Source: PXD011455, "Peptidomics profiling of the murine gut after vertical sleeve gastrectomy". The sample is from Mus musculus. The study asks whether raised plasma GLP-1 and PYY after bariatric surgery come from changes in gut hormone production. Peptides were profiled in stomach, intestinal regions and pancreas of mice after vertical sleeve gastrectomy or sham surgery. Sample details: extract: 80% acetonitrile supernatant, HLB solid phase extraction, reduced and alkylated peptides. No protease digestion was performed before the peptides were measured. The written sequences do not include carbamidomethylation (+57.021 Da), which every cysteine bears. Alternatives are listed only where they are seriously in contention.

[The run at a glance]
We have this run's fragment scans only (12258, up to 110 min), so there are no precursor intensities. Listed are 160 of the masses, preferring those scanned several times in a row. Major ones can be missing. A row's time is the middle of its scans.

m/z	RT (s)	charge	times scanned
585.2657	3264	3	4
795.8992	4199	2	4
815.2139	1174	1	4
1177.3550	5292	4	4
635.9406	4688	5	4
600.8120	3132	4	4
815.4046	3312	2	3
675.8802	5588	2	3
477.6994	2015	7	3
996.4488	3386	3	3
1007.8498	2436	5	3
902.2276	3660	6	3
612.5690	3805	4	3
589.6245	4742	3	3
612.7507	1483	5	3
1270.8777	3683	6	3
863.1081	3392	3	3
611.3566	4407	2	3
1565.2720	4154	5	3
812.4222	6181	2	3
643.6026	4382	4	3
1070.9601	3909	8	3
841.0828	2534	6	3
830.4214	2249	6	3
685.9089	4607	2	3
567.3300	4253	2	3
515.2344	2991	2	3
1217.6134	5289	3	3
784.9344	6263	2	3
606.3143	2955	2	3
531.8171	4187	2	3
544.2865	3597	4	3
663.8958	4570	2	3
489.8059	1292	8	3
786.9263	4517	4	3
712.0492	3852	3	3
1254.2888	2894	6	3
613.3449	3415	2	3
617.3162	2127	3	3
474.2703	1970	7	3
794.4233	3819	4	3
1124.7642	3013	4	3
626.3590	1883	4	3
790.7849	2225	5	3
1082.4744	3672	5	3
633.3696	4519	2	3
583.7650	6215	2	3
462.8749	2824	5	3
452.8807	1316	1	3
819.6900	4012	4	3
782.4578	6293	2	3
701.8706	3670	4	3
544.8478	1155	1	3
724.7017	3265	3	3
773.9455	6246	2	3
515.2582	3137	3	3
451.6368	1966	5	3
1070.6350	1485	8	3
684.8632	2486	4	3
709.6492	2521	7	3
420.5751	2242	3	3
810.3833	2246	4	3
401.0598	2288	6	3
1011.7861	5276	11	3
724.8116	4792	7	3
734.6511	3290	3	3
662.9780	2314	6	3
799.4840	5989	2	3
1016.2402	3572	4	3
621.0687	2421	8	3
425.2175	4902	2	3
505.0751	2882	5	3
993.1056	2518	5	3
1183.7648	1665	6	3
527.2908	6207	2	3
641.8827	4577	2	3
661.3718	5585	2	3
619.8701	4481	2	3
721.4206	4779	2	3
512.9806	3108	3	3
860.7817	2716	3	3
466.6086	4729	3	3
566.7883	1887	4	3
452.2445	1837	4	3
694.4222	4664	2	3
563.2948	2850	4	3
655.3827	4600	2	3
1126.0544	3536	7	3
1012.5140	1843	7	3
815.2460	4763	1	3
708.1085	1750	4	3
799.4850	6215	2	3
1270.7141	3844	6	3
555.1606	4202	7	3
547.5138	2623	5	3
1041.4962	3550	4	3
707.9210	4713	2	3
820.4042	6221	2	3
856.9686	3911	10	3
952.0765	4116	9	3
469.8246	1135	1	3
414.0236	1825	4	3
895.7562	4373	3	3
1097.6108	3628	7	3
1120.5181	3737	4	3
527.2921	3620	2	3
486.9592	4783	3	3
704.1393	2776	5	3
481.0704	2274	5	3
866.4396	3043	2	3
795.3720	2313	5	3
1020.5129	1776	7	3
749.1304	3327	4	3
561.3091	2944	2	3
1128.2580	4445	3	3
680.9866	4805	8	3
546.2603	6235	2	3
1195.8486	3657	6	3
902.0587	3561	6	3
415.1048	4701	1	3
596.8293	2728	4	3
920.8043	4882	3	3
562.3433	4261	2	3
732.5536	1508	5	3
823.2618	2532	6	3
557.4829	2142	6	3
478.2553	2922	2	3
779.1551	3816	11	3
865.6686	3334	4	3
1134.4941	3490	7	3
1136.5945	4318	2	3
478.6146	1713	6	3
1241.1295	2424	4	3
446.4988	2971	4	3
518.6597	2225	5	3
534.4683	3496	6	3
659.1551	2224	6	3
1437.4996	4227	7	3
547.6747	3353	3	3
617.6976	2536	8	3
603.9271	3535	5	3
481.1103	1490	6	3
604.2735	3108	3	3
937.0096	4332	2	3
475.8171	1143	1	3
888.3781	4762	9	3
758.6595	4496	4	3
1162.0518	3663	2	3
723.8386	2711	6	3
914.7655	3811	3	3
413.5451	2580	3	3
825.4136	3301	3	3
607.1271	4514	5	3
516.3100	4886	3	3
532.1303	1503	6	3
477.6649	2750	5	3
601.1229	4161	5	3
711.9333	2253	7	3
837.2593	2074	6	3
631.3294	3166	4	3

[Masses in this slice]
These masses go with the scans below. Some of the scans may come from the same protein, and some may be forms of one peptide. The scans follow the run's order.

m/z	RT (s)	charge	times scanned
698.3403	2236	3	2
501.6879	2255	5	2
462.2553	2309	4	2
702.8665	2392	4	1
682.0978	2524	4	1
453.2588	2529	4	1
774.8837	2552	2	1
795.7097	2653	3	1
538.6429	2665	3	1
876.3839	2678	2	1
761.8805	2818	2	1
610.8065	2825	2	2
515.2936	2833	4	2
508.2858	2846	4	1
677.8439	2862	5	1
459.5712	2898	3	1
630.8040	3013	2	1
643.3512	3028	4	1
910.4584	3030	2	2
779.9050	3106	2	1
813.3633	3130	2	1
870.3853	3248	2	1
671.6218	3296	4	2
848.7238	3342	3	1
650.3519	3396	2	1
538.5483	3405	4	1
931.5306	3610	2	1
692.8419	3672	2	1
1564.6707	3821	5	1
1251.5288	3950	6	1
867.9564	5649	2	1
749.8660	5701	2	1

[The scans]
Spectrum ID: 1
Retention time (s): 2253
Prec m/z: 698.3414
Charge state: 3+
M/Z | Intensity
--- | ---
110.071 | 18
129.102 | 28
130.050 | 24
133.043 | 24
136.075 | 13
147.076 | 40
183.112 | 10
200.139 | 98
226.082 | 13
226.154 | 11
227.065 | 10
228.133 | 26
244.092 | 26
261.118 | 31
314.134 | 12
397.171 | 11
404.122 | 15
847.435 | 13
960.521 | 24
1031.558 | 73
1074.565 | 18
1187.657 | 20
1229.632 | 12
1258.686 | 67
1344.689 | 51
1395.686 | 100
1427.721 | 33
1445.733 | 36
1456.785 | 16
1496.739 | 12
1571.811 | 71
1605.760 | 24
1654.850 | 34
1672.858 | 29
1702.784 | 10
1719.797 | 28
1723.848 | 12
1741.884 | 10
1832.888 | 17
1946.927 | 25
Potential peptides:
1. NIPKENIQHLAPTDTCNQ	0.99
Source protein: RIKEN cDNA 5430402E10 gene (5430402E10Rik, Q9D3N5)
Fragment ions:
- 110.07: H immonium
- 130.05: y1-NH3
- 133.04: C(cam) immonium
- 147.08: y1
- 200.14: a2
- 226.15: int. PK
- 228.13: b2
- 244.09: y2-NH3
- 261.12: y2
- 314.13: int. PTD
- 404.12: y3-NH3
- 1074.57: b9
- 1187.66: b10
- 1258.69: b11
- 1456.79: b13
- 1571.81: b14
- 1654.85: b15-H2O
- 1672.86: b15
- 1832.89: b16
- 1946.93: b17

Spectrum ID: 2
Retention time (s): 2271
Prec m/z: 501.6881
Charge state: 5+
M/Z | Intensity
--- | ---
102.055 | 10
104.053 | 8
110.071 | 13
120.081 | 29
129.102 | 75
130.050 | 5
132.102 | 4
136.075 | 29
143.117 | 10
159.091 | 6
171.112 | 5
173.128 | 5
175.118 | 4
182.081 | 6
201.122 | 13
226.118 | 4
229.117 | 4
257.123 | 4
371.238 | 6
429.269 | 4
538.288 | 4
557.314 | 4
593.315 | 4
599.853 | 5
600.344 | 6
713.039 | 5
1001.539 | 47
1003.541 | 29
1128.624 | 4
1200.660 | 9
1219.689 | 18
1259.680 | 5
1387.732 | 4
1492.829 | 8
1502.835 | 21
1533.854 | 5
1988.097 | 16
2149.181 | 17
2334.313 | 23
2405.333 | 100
Potential peptides:
1. VAGKGETLSKAQKQELGKLVKEY	0.90
Source protein: RIKEN cDNA 5430402E10 gene (5430402E10Rik, Q9D3N5)
Fragment ions:
- 102.06: E immonium
- 136.08: Y immonium
- 143.12: a2
- 171.11: b2
- 182.08: y1
- 538.29: y4
- 1533.85: y13
- 2149.18: y19
- 2334.31: y21
- 2405.33: y22

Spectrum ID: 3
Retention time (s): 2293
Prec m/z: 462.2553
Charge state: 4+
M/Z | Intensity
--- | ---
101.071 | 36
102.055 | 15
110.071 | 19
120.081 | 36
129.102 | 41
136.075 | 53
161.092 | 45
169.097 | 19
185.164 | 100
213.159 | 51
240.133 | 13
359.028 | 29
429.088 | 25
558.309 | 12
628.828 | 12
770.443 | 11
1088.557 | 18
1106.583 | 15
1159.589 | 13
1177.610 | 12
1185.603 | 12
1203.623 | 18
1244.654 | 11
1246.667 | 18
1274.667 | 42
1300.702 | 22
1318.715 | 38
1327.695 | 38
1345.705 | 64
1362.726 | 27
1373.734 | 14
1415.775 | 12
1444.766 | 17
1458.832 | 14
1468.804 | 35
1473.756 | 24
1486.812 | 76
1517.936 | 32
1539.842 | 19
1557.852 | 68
Potential peptides:
1. IVLGHHLGKDFTPAAQAA	0.90
Source protein: Beta-globin (Hbb-bs, A8DUK4) (or a close relative)
Fragment ions:
- 101.07: Q immonium
- 110.07: H immonium
- 120.08: F immonium
- 161.09: y2
- 169.10: int. PA
- 185.16: a2
- 213.16: b2
- 240.13: int. PAA
- 1300.70: b12-H2O
- 1318.72: b12
- 1415.78: b13
- 1468.80: b14-H2O
- 1486.81: b14
- 1539.84: b15-H2O
- 1557.85: b15

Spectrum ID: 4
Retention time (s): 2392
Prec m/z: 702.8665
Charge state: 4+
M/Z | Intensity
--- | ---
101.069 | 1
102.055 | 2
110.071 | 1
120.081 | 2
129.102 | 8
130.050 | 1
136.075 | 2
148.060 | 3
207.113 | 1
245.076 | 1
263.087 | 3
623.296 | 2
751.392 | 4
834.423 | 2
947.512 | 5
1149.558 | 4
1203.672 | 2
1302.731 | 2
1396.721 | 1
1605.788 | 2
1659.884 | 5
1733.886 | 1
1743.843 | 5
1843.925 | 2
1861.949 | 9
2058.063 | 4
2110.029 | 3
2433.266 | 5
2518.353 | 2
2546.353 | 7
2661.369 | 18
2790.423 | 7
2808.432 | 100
Potential peptides:
1. FRSTMKPVQKVLEDSDLKKSDIDE	0.99
Source protein: Endoplasmic reticulum chaperone BiP (Hspa5, P20029)
Fragment ions:
- 102.06: E immonium
- 120.08: F immonium
- 130.05: y1-H2O
- 148.06: y1
- 245.08: y2-H2O
- 263.09: y2
- 623.30: b5
- 751.39: b6
- 834.42: y7
- 947.51: b8
- 1149.56: y10
- 1203.67: b10
- 1302.73: b11
- 1605.79: y14
- 1659.88: b14
- 1733.89: y15
- 1843.93: b16-H2O
- 1861.95: b16
- 2058.06: y18
- 2433.27: b21
- 2518.35: a22
- 2546.35: b22
- 2661.37: b23
- 2808.43: precursor

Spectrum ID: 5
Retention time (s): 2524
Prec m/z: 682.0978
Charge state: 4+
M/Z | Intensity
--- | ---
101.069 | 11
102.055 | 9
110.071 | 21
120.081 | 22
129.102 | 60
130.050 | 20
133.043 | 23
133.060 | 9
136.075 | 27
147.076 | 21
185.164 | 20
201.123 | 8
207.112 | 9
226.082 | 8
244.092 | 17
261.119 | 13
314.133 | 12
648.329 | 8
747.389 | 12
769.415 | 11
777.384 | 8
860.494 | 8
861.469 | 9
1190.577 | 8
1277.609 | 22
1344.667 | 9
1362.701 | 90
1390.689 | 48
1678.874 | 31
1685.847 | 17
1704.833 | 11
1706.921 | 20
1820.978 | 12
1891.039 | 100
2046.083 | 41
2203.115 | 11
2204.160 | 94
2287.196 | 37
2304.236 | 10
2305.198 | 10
Relative to scan 1, the neutral mass is about 632.36 Da heavier. Shared peaks include scan 1's y1 and y2. Moved by the same mass: that scan's b2 to 860.49 (b7 here), b9 to 1706.92 (b14 here), b11 to 1891.04 (b16 here), b14 to 2204.16 (b19 here), b15 to 2305.20 (b20 here).
Potential peptides:
1. LVKEYNIPKENIQHLAPTDTCNQ	0.90
Source protein: RIKEN cDNA 5430402E10 gene (5430402E10Rik, Q9D3N5)
Fragment ions:
- 101.07: Q immonium
- 102.06: E immonium
- 110.07: H immonium
- 130.05: y1-NH3
- 133.04: C(cam) immonium
- 136.08: Y immonium
- 147.08: y1
- 185.16: a2
- 244.09: y2-NH3
- 261.12: y2
- 314.13: int. PTD
- 860.49: b7
- 1706.92: b14
- 1891.04: b16
- 2204.16: b19
- 2287.20: b20-H2O
- 2305.20: b20

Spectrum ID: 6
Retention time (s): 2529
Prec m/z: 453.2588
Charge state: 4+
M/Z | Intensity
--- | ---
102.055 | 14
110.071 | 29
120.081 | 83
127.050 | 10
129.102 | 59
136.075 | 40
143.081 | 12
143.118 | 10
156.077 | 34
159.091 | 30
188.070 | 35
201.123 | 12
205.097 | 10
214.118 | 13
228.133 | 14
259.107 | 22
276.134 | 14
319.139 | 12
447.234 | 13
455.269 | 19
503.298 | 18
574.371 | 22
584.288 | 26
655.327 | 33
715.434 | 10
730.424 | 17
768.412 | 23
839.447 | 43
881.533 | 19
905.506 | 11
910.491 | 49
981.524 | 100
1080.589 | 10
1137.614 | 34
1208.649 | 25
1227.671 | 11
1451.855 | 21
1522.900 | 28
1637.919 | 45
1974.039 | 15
Potential peptides:
1. FQKVVAGVAAALAHKYH	0.99
Source protein: Beta-globin (Hbb-bs, A8DUK4)
Fragment ions:
- 110.07: H immonium
- 120.08: F immonium
- 136.08: Y immonium
- 143.08: int. AA
- 156.08: y1
- 214.12: int. AAA
- 228.13: int. VAG
- 259.11: b2-NH3
- 276.13: b2
- 319.14: y2
- 447.23: y3
- 455.27: b14+++
- 503.30: b4
- 584.29: y4
- 655.33: y5
- 730.42: b7
- 768.41: y6
- 839.45: y7
- 905.51: precursor++
- 910.49: y8
- 981.52: y9
- 1080.59: y10
- 1137.61: y11
- 1208.65: y12
- 1637.92: b16-NH3

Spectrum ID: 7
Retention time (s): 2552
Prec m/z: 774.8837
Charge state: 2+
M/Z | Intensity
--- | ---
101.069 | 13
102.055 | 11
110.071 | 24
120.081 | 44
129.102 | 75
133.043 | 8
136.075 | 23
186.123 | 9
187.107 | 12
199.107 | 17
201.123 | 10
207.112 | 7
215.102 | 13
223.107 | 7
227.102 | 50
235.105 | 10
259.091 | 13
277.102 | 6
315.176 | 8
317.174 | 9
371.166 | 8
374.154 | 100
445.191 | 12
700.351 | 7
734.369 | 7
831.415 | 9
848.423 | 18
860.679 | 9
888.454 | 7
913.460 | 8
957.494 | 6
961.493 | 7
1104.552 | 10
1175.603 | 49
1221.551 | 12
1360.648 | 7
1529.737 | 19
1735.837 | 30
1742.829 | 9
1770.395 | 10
Potential peptides:
1. VDIGGGQTKTFAPEE	0.90
Source protein: Endoplasmic reticulum chaperone BiP (Hspa5, P20029)
Fragment ions:
- 101.07: Q immonium
- 102.06: E immonium
- 120.08: F immonium
- 187.11: a2
- 215.10: b2
- 259.09: y2-H2O
- 277.10: y2
- 374.15: y3
- 445.19: y4
- 957.49: b10
- 1104.55: b11
- 1175.60: b12

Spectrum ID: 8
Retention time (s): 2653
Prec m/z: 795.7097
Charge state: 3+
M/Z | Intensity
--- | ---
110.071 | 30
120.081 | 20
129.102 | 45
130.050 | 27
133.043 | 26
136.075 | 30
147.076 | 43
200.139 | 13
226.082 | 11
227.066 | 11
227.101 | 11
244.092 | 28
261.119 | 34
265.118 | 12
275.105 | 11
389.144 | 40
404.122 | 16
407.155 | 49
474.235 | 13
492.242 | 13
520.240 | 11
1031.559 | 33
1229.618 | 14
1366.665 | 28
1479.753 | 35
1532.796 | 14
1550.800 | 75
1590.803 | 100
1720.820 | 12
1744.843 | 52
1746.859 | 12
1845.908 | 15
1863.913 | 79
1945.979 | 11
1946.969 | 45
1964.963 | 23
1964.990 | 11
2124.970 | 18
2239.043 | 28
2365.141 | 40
Compared with scan 1, the neutral mass is about 292.10 Da heavier. The peaks in common include scan 1's y1 and y2. Moved by the same mass: scan 1's b2 to 520.24 (b4 here), b9 to 1366.67 (b11 here), b10 to 1479.75 (b12 here), b11 to 1550.80 (b13 here), b14 to 1863.91 (b16 here).
Potential peptides:
1. EYNIPKENIQHLAPTDTCNQ	0.99
Source protein: RIKEN cDNA 5430402E10 gene (5430402E10Rik, Q9D3N5)
Fragment ions:
- 110.07: H immonium
- 130.05: y1-NH3
- 133.04: C(cam) immonium
- 136.08: Y immonium
- 147.08: y1
- 244.09: y2-NH3
- 261.12: y2
- 265.12: a2
- 275.11: b2-H2O
- 389.14: b3-H2O
- 404.12: y3-NH3
- 407.16: b3
- 492.24: a4
- 520.24: b4
- 1229.62: b10
- 1366.67: b11
- 1479.75: b12
- 1532.80: b13-H2O
- 1550.80: b13
- 1845.91: b16-H2O
- 1863.91: b16
- 1946.97: b17-H2O
- 1964.96: b17
- 2239.04: b19

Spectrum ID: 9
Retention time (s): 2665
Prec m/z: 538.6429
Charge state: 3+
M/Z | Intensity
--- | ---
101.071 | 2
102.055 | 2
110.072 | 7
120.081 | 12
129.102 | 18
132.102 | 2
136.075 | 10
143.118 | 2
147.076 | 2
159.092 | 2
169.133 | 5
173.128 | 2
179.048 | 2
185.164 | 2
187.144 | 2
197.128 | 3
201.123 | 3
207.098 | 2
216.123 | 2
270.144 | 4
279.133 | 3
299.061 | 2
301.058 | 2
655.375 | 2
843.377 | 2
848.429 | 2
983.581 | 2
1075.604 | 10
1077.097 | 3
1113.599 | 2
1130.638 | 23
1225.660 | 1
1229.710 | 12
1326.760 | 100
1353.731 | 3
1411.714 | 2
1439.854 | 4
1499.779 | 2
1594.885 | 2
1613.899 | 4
Potential peptides:
1. SSIPVFQRGGTIVPR	0.90
Source protein: Neutral alpha-glucosidase AB (Ganab, Q8BHN3)
Fragment ions:
- 101.07: Q immonium
- 120.08: F immonium
- 147.08: a2
- 169.13: int. PV-CO
- 173.13: int. SI-CO
- 197.13: int. PV
- 201.12: int. SI
- 270.14: b3-H2O
- 655.38: y12-NH3++
- 983.58: y9
- 1113.60: y10-NH3
- 1130.64: y10
- 1225.66: b12-H2O
- 1229.71: y11
- 1326.76: y12
- 1439.85: y13

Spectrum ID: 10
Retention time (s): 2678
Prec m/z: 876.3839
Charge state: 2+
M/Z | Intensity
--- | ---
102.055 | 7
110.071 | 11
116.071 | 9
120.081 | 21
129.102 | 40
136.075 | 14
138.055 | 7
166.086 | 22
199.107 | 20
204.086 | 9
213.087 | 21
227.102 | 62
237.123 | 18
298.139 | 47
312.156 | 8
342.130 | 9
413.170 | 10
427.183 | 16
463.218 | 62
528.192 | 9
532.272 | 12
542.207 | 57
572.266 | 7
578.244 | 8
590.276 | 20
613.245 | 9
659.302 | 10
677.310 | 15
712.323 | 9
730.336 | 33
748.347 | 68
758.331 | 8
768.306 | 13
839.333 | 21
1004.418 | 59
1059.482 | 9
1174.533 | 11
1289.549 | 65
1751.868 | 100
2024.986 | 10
Potential peptides:
1. TDKSSASAPDVDDPEAF	0.99
Source protein: SERPINE1 mRNA-binding protein 1 (Serbp1, Q9CY58)
Fragment ions:
- 102.06: E immonium
- 120.08: F immonium
- 166.09: y1
- 199.11: int. PE-CO
- 213.09: int. PD
- 227.10: int. PE
- 237.12: y2
- 298.14: int. PEA
- 312.16: int. PDV
- 342.13: int. DPE
- 427.18: int. PDVD
- 463.22: y4
- 542.21: int. PDVDD
- 572.27: b6-H2O
- 578.24: y5
- 590.28: b6
- 659.30: b7-H2O
- 677.31: b7
- 730.34: b8-H2O
- 748.35: b8
- 758.33: b15++
- 1004.42: y9
- 1059.48: b11
- 1289.55: b13

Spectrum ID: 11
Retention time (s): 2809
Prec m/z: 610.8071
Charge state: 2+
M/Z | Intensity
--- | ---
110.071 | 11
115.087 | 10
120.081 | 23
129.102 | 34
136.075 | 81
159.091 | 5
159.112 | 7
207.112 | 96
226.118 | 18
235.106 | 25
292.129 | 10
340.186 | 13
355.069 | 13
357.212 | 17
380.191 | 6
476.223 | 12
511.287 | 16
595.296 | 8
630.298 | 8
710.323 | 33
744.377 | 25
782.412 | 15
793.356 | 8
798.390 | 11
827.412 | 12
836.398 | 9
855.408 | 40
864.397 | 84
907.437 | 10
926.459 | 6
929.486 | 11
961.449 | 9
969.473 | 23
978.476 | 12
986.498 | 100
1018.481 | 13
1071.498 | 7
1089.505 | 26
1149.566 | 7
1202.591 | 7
Potential peptides:
1. AYGFRDPGPQL	0.99
Source protein: Chromogranin-A (Chga, P26339)
Fragment ions:
- 120.08: F immonium
- 136.08: Y immonium
- 207.11: a2
- 226.12: int. PQ
- 235.11: b2
- 292.13: b3
- 340.19: y3-NH3
- 357.21: y3
- 380.19: int. PGPQ
- 476.22: int. GFRD
- 511.29: y5
- 595.30: b5
- 710.32: b6
- 782.41: y7
- 836.40: a8
- 864.40: b8
- 929.49: y8
- 961.45: b9
- 969.47: y9-NH3
- 986.50: y9
- 1071.50: b10-H2O
- 1089.51: b10
- 1149.57: y10

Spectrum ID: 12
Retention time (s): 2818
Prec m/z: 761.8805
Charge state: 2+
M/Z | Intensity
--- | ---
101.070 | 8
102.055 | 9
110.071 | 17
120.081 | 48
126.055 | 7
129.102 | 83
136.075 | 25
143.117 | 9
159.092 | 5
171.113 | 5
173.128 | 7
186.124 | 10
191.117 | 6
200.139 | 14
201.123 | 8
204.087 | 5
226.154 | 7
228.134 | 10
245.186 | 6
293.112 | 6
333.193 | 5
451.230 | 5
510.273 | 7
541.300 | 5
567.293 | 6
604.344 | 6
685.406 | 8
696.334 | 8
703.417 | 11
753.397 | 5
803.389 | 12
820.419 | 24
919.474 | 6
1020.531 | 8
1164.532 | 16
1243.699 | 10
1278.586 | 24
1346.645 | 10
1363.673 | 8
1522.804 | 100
Potential peptides:
1. FAKYGPENEQNLL	0.90
Source protein: Protein LEG1 homolog (Leg1, Q8C6C9)
Fragment ions:
- 101.07: Q immonium
- 102.06: E immonium
- 120.08: F immonium
- 136.08: Y immonium
- 191.12: a2
- 245.19: y2
- 510.27: b4
- 567.29: b5
- 696.33: b12++
- 1164.53: b10
- 1278.59: b11

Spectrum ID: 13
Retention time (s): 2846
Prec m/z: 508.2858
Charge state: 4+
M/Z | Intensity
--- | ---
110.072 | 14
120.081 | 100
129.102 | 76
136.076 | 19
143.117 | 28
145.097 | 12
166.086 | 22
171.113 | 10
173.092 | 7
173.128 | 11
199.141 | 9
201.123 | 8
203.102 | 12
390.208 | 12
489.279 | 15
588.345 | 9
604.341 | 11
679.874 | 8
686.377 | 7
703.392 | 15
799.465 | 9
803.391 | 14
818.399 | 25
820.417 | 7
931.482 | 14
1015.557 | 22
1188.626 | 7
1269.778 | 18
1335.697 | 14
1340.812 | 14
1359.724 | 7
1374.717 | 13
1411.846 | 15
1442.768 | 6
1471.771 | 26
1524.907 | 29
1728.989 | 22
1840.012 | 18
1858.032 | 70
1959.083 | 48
Potential peptides:
1. ATETVRSILKIDDVVNTR	0.90
Source protein: T-complex protein 1 subunit delta (Cct4, P80315)
Fragment ions:
- 145.10: a2
- 173.09: b2
- 390.21: y3
- 489.28: y4
- 588.35: y5
- 818.40: y7
- 931.48: y8
- 1015.56: precursor++
- 1442.77: b13
- 1728.99: y15
- 1840.01: y16-H2O
- 1858.03: y16
- 1959.08: y17

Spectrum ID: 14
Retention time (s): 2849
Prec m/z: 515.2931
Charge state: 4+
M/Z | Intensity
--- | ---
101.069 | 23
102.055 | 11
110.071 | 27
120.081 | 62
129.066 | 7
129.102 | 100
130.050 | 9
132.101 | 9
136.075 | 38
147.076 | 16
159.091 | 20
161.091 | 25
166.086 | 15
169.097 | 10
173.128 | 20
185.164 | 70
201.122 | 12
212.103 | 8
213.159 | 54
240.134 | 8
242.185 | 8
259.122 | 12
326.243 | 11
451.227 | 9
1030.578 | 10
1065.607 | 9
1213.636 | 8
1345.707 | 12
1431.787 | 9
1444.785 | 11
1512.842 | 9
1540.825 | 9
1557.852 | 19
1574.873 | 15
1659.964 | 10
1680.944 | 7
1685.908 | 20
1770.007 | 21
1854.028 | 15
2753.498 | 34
Against scan 3, the neutral mass is about 212.15 Da heavier. Recurring here: scan 3's b2 and y2. Moved by the same mass: scan 3's b15 to 1770.01 (b17 here).
Potential peptides:
1. IVIVLGHHLGKDFTPAAQAA	0.60
2. anything else	0.40
Source protein: Beta-globin (Hbb-bs, A8DUK4) (or a close relative), if the peptide is right
Fragment ions:
- 110.07: H immonium
- 120.08: F immonium
- 161.09: y2
- 185.16: a2
- 213.16: b2
- 240.13: int. PAA
- 326.24: b3
- 1512.84: b14-H2O
- 1680.94: b16-H2O
- 1770.01: b17

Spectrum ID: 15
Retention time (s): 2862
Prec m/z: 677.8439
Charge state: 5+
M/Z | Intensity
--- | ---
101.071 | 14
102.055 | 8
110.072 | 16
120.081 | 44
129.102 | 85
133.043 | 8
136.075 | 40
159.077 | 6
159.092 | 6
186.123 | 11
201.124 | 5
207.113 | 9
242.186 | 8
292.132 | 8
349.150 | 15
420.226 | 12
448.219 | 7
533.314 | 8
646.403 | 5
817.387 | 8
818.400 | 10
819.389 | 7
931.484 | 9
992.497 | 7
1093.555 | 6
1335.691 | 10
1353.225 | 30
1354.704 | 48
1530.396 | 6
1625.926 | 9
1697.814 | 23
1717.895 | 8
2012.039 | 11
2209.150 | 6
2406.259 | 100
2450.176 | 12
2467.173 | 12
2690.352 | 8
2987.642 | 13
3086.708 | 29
Potential peptides: none found

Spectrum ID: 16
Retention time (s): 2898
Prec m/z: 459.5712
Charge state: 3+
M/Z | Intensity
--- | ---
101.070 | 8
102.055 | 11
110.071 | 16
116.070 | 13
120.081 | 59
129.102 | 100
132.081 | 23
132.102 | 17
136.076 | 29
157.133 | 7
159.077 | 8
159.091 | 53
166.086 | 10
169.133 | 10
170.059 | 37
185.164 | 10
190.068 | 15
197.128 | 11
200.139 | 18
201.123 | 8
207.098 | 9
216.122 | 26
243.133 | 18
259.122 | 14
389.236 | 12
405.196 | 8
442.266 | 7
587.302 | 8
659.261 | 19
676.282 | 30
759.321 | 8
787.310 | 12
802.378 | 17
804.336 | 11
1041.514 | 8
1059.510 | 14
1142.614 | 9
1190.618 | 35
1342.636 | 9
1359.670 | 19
Potential peptides:
1. WSRMDQLAKEL	0.98
Source protein: Chromogranin-A (Chga, P26339)
Fragment ions:
- 101.07: Q immonium
- 102.06: E immonium
- 132.10: y1
- 159.09: W immonium
- 207.10: b3-NH3++
- 243.13: y2-H2O
- 389.24: y3
- 442.27: y4-H2O
- 587.30: y10-NH3++
- 659.26: b5-NH3
- 676.28: b5
- 787.31: b6-NH3
- 804.34: b6
- 1190.62: y10

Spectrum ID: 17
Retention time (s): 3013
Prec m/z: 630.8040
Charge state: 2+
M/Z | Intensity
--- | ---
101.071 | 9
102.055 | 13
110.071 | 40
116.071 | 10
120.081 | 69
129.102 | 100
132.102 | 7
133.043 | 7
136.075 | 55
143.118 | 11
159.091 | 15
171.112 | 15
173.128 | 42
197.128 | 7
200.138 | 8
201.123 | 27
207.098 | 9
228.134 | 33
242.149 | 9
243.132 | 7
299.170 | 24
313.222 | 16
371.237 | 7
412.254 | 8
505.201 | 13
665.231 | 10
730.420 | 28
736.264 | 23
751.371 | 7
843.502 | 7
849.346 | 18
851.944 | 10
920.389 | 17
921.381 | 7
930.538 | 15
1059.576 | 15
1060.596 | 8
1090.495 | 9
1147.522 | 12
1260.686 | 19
Potential peptides:
1. IGGLAIACHDSF	0.99
Source protein: Protein S100-A11 (S100a11, P50543)
Fragment ions:
- 110.07: H immonium
- 120.08: F immonium
- 133.04: C(cam) immonium
- 143.12: a2
- 171.11: b2
- 200.14: a3
- 228.13: b3
- 242.15: int. GLA
- 299.17: int. GGLA
- 412.25: b5
- 505.20: y4
- 665.23: y5
- 736.26: y6
- 849.35: y7
- 920.39: y8
- 1090.50: y10
- 1147.52: y11

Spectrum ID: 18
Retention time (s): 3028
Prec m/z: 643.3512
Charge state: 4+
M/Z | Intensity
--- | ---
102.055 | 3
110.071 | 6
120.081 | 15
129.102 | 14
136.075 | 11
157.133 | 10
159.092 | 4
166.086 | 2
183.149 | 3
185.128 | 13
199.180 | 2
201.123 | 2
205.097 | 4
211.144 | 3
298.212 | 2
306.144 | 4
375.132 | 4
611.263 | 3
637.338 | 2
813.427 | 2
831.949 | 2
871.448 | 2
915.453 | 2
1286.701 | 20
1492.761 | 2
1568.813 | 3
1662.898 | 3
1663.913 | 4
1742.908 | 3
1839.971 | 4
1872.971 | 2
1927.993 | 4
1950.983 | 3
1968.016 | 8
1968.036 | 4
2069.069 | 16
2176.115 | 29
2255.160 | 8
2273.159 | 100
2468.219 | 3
Potential peptides:
1. ALLPPDATEPHGQLVRDKVVQTW	0.90
Source protein: Carbonyl reductase [NADPH] 3 (Cbr3, Q8K354)
Fragment ions:
- 102.06: E immonium
- 110.07: H immonium
- 157.13: a2
- 159.09: W immonium
- 183.15: int. LP-CO
- 185.13: b2
- 205.10: y1
- 211.14: int. LP
- 298.21: b3
- 306.14: y2
- 611.26: int. PPDATE
- 831.95: y14++
- 1662.90: y14
- 1663.91: y14 isotope
- 2176.12: y19
- 2255.16: y20-H2O
- 2273.16: y20

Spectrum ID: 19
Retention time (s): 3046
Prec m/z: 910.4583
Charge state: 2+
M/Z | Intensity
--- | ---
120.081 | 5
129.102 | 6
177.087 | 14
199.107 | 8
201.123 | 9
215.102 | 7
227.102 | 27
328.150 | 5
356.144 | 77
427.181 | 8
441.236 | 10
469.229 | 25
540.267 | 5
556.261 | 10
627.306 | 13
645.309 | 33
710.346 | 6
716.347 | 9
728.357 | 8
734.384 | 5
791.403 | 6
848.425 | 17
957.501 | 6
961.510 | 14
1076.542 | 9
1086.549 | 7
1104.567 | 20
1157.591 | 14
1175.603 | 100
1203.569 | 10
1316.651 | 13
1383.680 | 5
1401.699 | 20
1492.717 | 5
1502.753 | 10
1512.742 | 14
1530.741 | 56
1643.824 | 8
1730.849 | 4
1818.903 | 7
Relative to scan 7, this peptide measures about 271.15 Da heavier. The peaks in common include scan 7's b2, b10, b11 and b12. Shifted by that mass: scan 7's y3 to 645.31 (y6 here), y4 to 716.35 (y7 here).
Potential peptides:
1. VDIGGGQTKTFAPEEISA	0.99
Source protein: Endoplasmic reticulum chaperone BiP (Hspa5, P20029)
Fragment ions:
- 120.08: F immonium
- 177.09: y2
- 199.11: int. PE-CO
- 201.12: int. IS
- 215.10: b2
- 227.10: int. PE
- 356.14: int. PEE
- 427.18: int. APEE
- 469.23: int. PEEI
- 556.26: int. PEEIS
- 627.31: b7
- 645.31: y6
- 710.35: b8-H2O
- 716.35: y7
- 728.36: b8
- 957.50: b10
- 1086.55: b11-H2O
- 1104.57: b11
- 1157.59: b12-H2O
- 1175.60: b12
- 1383.68: b14-H2O
- 1401.70: b14
- 1492.72: y15
- 1502.75: a15
- 1512.74: b15-H2O
- 1530.74: b15
- 1643.82: b16
- 1730.85: b17

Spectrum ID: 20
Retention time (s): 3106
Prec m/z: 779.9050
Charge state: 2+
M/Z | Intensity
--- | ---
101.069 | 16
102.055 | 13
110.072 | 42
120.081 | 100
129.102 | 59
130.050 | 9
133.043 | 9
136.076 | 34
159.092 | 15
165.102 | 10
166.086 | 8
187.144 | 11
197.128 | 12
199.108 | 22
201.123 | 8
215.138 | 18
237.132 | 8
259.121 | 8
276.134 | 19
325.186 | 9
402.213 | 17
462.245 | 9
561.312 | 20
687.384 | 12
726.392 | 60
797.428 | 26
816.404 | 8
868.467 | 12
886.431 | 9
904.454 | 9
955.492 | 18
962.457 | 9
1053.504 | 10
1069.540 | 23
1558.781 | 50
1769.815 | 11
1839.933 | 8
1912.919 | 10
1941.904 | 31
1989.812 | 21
Potential peptides:
1. ITFQNSAAPVQHVF	0.99
Source protein: Galectin-9 (Lgals9, O08573)
Fragment ions:
- 101.07: Q immonium
- 110.07: H immonium
- 120.08: F immonium
- 166.09: y1
- 187.14: a2
- 197.13: b2-H2O
- 215.14: b2
- 237.13: int. HV
- 276.13: int. FQ
- 325.19: int. PVQ
- 402.21: y3
- 462.25: int. PVQH
- 561.31: int. PVQHV
- 726.39: y6
- 797.43: y7
- 868.47: y8
- 955.49: y9
- 1069.54: y10

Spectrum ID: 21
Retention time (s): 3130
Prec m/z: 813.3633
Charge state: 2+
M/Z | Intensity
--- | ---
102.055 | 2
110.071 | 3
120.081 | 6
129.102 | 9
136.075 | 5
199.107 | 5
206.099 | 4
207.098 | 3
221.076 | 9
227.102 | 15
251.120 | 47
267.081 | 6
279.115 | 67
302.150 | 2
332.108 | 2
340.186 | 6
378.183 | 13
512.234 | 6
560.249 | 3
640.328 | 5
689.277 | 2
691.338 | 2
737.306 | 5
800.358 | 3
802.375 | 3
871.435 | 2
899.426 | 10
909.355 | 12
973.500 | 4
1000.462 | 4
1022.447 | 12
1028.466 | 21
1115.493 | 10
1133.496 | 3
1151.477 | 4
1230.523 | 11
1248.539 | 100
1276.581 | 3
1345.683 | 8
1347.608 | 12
Potential peptides:
1. MFVPEIGDKCVESD	0.99
Source protein: Odorant-binding protein 2a (Obp2a, Q8K1H9)
Fragment ions:
- 102.06: E immonium
- 120.08: F immonium
- 199.11: int. PE-CO
- 221.08: y2
- 227.10: int. PE
- 251.12: a2
- 279.12: b2
- 332.11: y3-H2O
- 340.19: int. PEI
- 378.18: b3
- 512.23: int. PEIGD
- 640.33: int. PEIGDK
- 737.31: y6
- 909.36: y8
- 1022.45: y9
- 1151.48: y10
- 1230.52: y11-H2O
- 1248.54: y11
- 1347.61: y12

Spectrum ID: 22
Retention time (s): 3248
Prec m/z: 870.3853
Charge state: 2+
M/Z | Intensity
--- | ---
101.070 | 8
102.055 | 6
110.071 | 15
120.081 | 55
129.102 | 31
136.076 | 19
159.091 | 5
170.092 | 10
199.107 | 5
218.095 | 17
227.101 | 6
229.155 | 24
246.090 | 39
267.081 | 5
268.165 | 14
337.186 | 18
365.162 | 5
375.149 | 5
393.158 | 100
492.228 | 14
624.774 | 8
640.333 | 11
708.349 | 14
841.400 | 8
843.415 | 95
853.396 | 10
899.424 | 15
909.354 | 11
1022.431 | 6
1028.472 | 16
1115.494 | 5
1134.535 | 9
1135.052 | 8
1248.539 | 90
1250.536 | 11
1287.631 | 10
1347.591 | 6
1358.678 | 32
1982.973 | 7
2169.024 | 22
Compared with scan 21, this peptide measures about 114.04 Da heavier. The peaks in common include scan 21's y8, y9, y11 and y12. Shifted by that mass: that scan's b2 to 393.16 (b3 here), b3 to 492.23 (b4 here).
Potential peptides:
1. NMFVPEIGDKCVESD	0.90
Source protein: Odorant-binding protein 2a (Obp2a, Q8K1H9)
Fragment ions:
- 102.06: E immonium
- 120.08: F immonium
- 199.11: int. PE-CO
- 218.10: a2
- 227.10: int. PE
- 246.09: b2
- 365.16: a3
- 375.15: b3-H2O
- 393.16: b3
- 492.23: b4
- 624.77: y11++
- 640.33: int. PEIGDK
- 909.35: y8
- 1022.43: y9
- 1248.54: y11
- 1347.59: y12

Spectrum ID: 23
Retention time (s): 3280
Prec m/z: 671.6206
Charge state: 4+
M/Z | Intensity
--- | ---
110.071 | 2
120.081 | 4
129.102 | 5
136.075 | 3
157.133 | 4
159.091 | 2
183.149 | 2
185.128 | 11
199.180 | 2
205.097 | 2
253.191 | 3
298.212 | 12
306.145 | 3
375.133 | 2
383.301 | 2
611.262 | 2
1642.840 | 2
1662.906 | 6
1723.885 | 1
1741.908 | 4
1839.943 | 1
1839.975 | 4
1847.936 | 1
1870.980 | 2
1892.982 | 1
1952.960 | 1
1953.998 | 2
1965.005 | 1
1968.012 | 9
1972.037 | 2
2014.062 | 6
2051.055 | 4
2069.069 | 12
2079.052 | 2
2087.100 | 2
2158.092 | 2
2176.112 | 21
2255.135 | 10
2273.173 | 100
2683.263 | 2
Relative to scan 18, this peptide measures about 113.08 Da heavier. Shared peaks include that scan's y1, y2, y14, y19 and y20. Moved by the same mass: that scan's b2 to 298.21 (b3 here).
Potential peptides:
1. LALLPPDATEPHGQLVRDKVVQTW	0.90
Source protein: Carbonyl reductase [NADPH] 3 (Cbr3, Q8K354)
Fragment ions:
- 110.07: H immonium
- 157.13: a2
- 159.09: W immonium
- 185.13: b2
- 205.10: y1
- 298.21: b3
- 306.15: y2
- 1662.91: y14
- 1892.98: y16
- 2079.05: y18
- 2158.09: y19-H2O
- 2176.11: y19
- 2255.14: y20-H2O
- 2273.17: y20

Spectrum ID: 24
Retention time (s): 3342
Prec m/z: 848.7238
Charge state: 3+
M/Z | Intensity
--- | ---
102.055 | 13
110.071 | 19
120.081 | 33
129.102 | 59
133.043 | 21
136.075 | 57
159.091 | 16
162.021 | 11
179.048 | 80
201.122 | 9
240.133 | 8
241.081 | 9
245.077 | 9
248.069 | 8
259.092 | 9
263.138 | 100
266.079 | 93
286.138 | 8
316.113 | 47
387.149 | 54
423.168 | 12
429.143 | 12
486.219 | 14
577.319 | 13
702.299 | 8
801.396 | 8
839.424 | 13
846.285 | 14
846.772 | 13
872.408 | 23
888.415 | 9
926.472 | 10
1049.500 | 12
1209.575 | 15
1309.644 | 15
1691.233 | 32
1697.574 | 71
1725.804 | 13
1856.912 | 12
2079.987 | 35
Potential peptides:
1. EEEDKKEDVGTVVGIDLGTTYSC	0.90
Source protein: Endoplasmic reticulum chaperone BiP (Hspa5, P20029)
Fragment ions:
- 102.06: a1
- 133.04: C(cam) immonium
- 136.08: Y immonium
- 179.05: y1
- 241.08: b2-H2O
- 248.07: y2-H2O
- 259.09: b2
- 266.08: y2
- 286.14: int. GID
- 429.14: y3
- 872.41: b16++
- 1049.50: b20-H2O++
- 1725.80: b16-H2O
- 1856.91: b17

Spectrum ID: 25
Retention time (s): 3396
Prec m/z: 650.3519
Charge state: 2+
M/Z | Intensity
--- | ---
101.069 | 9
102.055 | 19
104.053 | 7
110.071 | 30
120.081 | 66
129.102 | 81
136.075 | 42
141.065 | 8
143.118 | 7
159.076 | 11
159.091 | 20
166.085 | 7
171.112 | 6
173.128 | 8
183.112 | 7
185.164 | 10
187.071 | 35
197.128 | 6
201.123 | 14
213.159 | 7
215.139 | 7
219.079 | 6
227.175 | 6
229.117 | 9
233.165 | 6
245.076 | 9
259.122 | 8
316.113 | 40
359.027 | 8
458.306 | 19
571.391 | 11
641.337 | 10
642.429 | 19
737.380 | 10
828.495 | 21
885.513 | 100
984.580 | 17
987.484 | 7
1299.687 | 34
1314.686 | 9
Potential peptides:
1. ADEVGGEALGRLL	0.99
Source protein: Beta-globin (Hbb-bs, A8DUK4)
Fragment ions:
- 102.06: E immonium
- 159.08: a2
- 187.07: b2
- 227.18: y2-H2O
- 316.11: b3
- 458.31: y4
- 571.39: y5
- 641.34: precursor-H2O++
- 642.43: y6
- 828.50: y8
- 885.51: y9
- 984.58: y10
- 1299.69: precursor

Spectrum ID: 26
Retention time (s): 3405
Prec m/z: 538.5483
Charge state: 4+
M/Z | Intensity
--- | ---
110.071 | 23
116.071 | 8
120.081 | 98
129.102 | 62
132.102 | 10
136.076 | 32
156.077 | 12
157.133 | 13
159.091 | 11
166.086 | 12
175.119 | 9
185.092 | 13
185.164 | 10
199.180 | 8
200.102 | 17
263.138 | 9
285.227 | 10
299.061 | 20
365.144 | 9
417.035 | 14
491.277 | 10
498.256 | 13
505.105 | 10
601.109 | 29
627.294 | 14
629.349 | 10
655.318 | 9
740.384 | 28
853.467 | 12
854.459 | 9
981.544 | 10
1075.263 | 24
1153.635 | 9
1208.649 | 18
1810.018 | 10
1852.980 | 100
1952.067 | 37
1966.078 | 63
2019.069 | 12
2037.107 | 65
Compared with scan 6, the neutral mass is about 341.16 Da heavier. Shared peaks include scan 6's y1, y5, y9 and y12.
Potential peptides:
1. AQAAFQKVVAGVAAALAHKYH	0.90
Source protein: Beta-globin (Hbb-bs, A8DUK4)
Fragment ions:
- 110.07: H immonium
- 120.08: F immonium
- 136.08: Y immonium
- 156.08: y1
- 200.10: b2
- 655.32: y5
- 981.54: y9
- 1153.64: b12-NH3
- 1208.65: y12
- 1810.02: y17
- 1952.07: y19

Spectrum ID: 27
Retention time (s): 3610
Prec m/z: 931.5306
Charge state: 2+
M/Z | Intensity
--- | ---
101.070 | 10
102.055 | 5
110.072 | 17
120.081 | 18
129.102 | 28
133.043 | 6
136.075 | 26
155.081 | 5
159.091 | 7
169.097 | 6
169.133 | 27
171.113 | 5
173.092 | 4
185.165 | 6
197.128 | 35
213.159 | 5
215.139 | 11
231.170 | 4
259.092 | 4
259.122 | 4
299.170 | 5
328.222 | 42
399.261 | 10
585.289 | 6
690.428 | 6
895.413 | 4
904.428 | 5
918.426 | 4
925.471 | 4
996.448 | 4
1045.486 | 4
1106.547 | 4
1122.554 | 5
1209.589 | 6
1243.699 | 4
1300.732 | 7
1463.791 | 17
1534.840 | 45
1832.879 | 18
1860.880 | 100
Potential peptides:
1. VIILNHPGQISAGYAPVL	0.90
Source protein: Elongation factor 1-alpha 1 (Eef1a1, P10126)
Fragment ions:
- 101.07: Q immonium
- 110.07: H immonium
- 136.08: Y immonium
- 185.17: a2
- 213.16: b2
- 231.17: y2
- 299.17: int. GQI
- 328.22: y3
- 399.26: y4
- 690.43: b6
- 1243.70: b12
- 1300.73: b13
- 1463.79: b14
- 1534.84: b15

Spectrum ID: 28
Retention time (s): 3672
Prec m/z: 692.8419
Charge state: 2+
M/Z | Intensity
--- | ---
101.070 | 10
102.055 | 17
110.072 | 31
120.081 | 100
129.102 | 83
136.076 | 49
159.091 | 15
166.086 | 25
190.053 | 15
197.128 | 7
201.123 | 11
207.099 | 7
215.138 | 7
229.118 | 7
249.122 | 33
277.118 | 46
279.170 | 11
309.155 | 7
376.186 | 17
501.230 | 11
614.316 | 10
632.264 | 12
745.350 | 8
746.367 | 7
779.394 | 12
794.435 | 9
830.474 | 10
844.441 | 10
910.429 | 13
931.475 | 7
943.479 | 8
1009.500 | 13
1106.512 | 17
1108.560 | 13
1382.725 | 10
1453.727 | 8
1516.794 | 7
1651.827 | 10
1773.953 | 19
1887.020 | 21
Potential peptides:
1. FEVVMKEDGALF	0.99
Source protein: RIKEN cDNA 5430402E10 gene (5430402E10Rik, Q9D3N5)
Fragment ions:
- 102.06: E immonium
- 120.08: F immonium
- 166.09: y1
- 201.12: int. EV-CO
- 229.12: int. EV
- 249.12: a2
- 277.12: b2
- 279.17: y2
- 376.19: b3
- 779.39: y7
- 910.43: y8
- 1009.50: y9
- 1106.51: b10
- 1108.56: y10

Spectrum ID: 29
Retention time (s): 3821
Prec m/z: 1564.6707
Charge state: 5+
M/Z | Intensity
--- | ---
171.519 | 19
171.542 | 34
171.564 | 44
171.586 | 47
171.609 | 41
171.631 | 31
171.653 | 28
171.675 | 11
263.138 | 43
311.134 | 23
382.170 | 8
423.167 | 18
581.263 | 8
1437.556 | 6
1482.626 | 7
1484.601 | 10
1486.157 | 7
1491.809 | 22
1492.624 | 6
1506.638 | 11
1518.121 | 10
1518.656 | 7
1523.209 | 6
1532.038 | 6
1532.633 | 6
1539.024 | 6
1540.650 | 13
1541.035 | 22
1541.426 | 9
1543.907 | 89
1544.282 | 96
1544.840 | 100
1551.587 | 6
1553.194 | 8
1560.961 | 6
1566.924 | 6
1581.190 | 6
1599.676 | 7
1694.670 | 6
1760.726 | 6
Potential peptides: no confident match

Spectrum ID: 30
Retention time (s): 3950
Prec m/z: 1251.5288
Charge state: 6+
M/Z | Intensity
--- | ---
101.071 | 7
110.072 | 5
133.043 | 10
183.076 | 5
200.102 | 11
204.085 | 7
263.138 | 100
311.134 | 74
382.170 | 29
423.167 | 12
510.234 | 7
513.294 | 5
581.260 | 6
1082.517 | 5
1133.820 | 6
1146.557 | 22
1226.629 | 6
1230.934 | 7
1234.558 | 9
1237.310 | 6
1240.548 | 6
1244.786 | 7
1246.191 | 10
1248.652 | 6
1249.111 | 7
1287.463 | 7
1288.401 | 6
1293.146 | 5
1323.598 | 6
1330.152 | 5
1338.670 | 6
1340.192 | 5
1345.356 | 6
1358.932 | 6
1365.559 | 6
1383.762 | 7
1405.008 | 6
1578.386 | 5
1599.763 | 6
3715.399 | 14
Potential peptides: not identified

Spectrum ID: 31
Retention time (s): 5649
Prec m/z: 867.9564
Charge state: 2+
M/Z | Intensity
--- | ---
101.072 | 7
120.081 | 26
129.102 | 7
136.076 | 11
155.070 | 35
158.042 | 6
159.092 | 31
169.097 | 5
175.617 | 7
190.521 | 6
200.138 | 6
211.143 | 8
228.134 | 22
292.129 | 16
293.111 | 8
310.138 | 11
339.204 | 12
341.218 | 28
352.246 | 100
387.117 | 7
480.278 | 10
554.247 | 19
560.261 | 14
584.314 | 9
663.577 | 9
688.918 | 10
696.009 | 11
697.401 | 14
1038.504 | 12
Potential peptides:
1. NLLWGLPLQFGWQY	0.90
Source protein: Protein LEG1 homolog (Leg1, Q8C6C9)
Fragment ions:
- 101.07: Q immonium
- 120.08: F immonium
- 136.08: Y immonium
- 159.09: W immonium
- 200.14: a2
- 228.13: b2
- 292.13: y2-H2O
- 293.11: y2-NH3
- 310.14: y2
- 339.20: int. PLQ
- 341.22: b3
- 584.31: b5
- 697.40: b6
- 1038.50: y8

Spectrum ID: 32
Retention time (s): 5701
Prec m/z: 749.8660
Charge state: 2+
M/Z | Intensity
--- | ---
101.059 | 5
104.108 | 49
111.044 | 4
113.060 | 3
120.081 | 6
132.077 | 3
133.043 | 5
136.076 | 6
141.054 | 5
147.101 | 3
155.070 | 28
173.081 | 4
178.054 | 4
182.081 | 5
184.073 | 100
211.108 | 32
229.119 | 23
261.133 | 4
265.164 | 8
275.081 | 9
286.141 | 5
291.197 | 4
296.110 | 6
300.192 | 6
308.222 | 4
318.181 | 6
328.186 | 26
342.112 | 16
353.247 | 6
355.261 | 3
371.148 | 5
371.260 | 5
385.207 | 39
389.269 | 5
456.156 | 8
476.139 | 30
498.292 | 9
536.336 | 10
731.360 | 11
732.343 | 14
Potential peptides:
1. (ac)-SVVGIDLGFLNCY	0.99
Source protein: Heat shock 70 kDa protein 4L (Hspa4l, P48722)
Fragment ions:
- 120.08: F immonium
- 133.04: C(cam) immonium
- 136.08: Y immonium
- 182.08: y1
- 211.11: b2-H2O
- 229.12: b2
- 286.14: int. GID
- 300.19: a3
- 318.18: int. LGF
- 328.19: b3
- 342.11: y2
- 385.21: b4
- 456.16: y3
- 498.29: b5

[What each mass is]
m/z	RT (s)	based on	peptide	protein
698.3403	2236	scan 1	NIPKENIQHLAPTDTCNQ	RIKEN cDNA 5430402E10 gene (Q9D3N5)
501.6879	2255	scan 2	VAGKGETLSKAQKQELGKLVKEY	RIKEN cDNA 5430402E10 gene (Q9D3N5)
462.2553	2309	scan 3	IVLGHHLGKDFTPAAQAA	Hbb-bs (or a close relative)
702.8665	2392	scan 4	FRSTMKPVQKVLEDSDLKKSDIDE	Hspa5
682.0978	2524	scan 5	LVKEYNIPKENIQHLAPTDTCNQ	RIKEN cDNA 5430402E10 gene (Q9D3N5)
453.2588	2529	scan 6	FQKVVAGVAAALAHKYH	Hbb-bs
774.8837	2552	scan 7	VDIGGGQTKTFAPEE	Hspa5
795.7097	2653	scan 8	EYNIPKENIQHLAPTDTCNQ	RIKEN cDNA 5430402E10 gene (Q9D3N5)
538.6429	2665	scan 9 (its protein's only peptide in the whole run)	SSIPVFQRGGTIVPR	Ganab (rests on one peptide)
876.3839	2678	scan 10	TDKSSASAPDVDDPEAF	Serbp1
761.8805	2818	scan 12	FAKYGPENEQNLL	Leg1
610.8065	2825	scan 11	AYGFRDPGPQL	Chga
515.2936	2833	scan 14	IVIVLGHHLGKDFTPAAQAA (uncertain)	Hbb-bs (or a close relative), if the peptide is right
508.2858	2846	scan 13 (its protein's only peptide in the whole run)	ATETVRSILKIDDVVNTR	Cct4 (rests on one peptide)
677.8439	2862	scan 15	not assigned	-
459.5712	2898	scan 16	WSRMDQLAKEL	Chga
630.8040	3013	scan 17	IGGLAIACHDSF	S100a11
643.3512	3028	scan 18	ALLPPDATEPHGQLVRDKVVQTW	Cbr3
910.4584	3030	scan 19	VDIGGGQTKTFAPEEISA	Hspa5
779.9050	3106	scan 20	ITFQNSAAPVQHVF	Lgals9
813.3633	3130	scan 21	MFVPEIGDKCVESD	Obp2a
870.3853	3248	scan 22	NMFVPEIGDKCVESD	Obp2a
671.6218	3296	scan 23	LALLPPDATEPHGQLVRDKVVQTW	Cbr3
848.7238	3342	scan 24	EEEDKKEDVGTVVGIDLGTTYSC	Hspa5
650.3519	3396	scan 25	ADEVGGEALGRLL	Hbb-bs
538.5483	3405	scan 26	AQAAFQKVVAGVAAALAHKYH	Hbb-bs
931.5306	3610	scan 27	VIILNHPGQISAGYAPVL	Eef1a1
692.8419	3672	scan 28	FEVVMKEDGALF	RIKEN cDNA 5430402E10 gene (Q9D3N5)
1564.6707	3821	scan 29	not assigned	-
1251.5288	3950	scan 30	not assigned	-
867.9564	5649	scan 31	NLLWGLPLQFGWQY	Leg1
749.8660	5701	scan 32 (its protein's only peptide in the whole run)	(ac)-SVVGIDLGFLNCY	Hspa4l (rests on one peptide)

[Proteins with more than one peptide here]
- Scans 1, 2, 5, 8 and 28: 5 peptides of RIKEN cDNA 5430402E10 gene (5430402E10Rik, Q9D3N5). These scans cover residues 104-115 and 133-173 of its 173 residues.
- Scans 3, 6, 25 and 26: 4 peptides of Beta-globin (Hbb-bs, A8DUK4). These scans cover residues 21-33 and 113-147 of its 147 residues. 1 of the peptides could also come from a close relative. Scan 14 may belong here too.
- Scans 4, 7, 19 and 24: 4 peptides of Endoplasmic reticulum chaperone BiP (Hspa5, P20029). These scans cover residues 20-42, 131-148 and 336-359 of its 655 residues.
- Scans 11 and 16: 2 peptides of Chromogranin-A (Chga, P26339). These scans cover residues 358-368 and 392-402 of its 463 residues.
- Scans 12 and 31: 2 peptides of Protein LEG1 homolog (Leg1, Q8C6C9). These scans cover residues 75-98 of its 337 residues.
- Scans 18 and 23: 2 peptides of Carbonyl reductase [NADPH] 3 (Cbr3, Q8K354). These scans cover residues 254-277 of its 277 residues.
- Scans 21 and 22: 2 peptides of Odorant-binding protein 2a (Obp2a, Q8K1H9). These scans cover residues 162-176 of its 176 residues.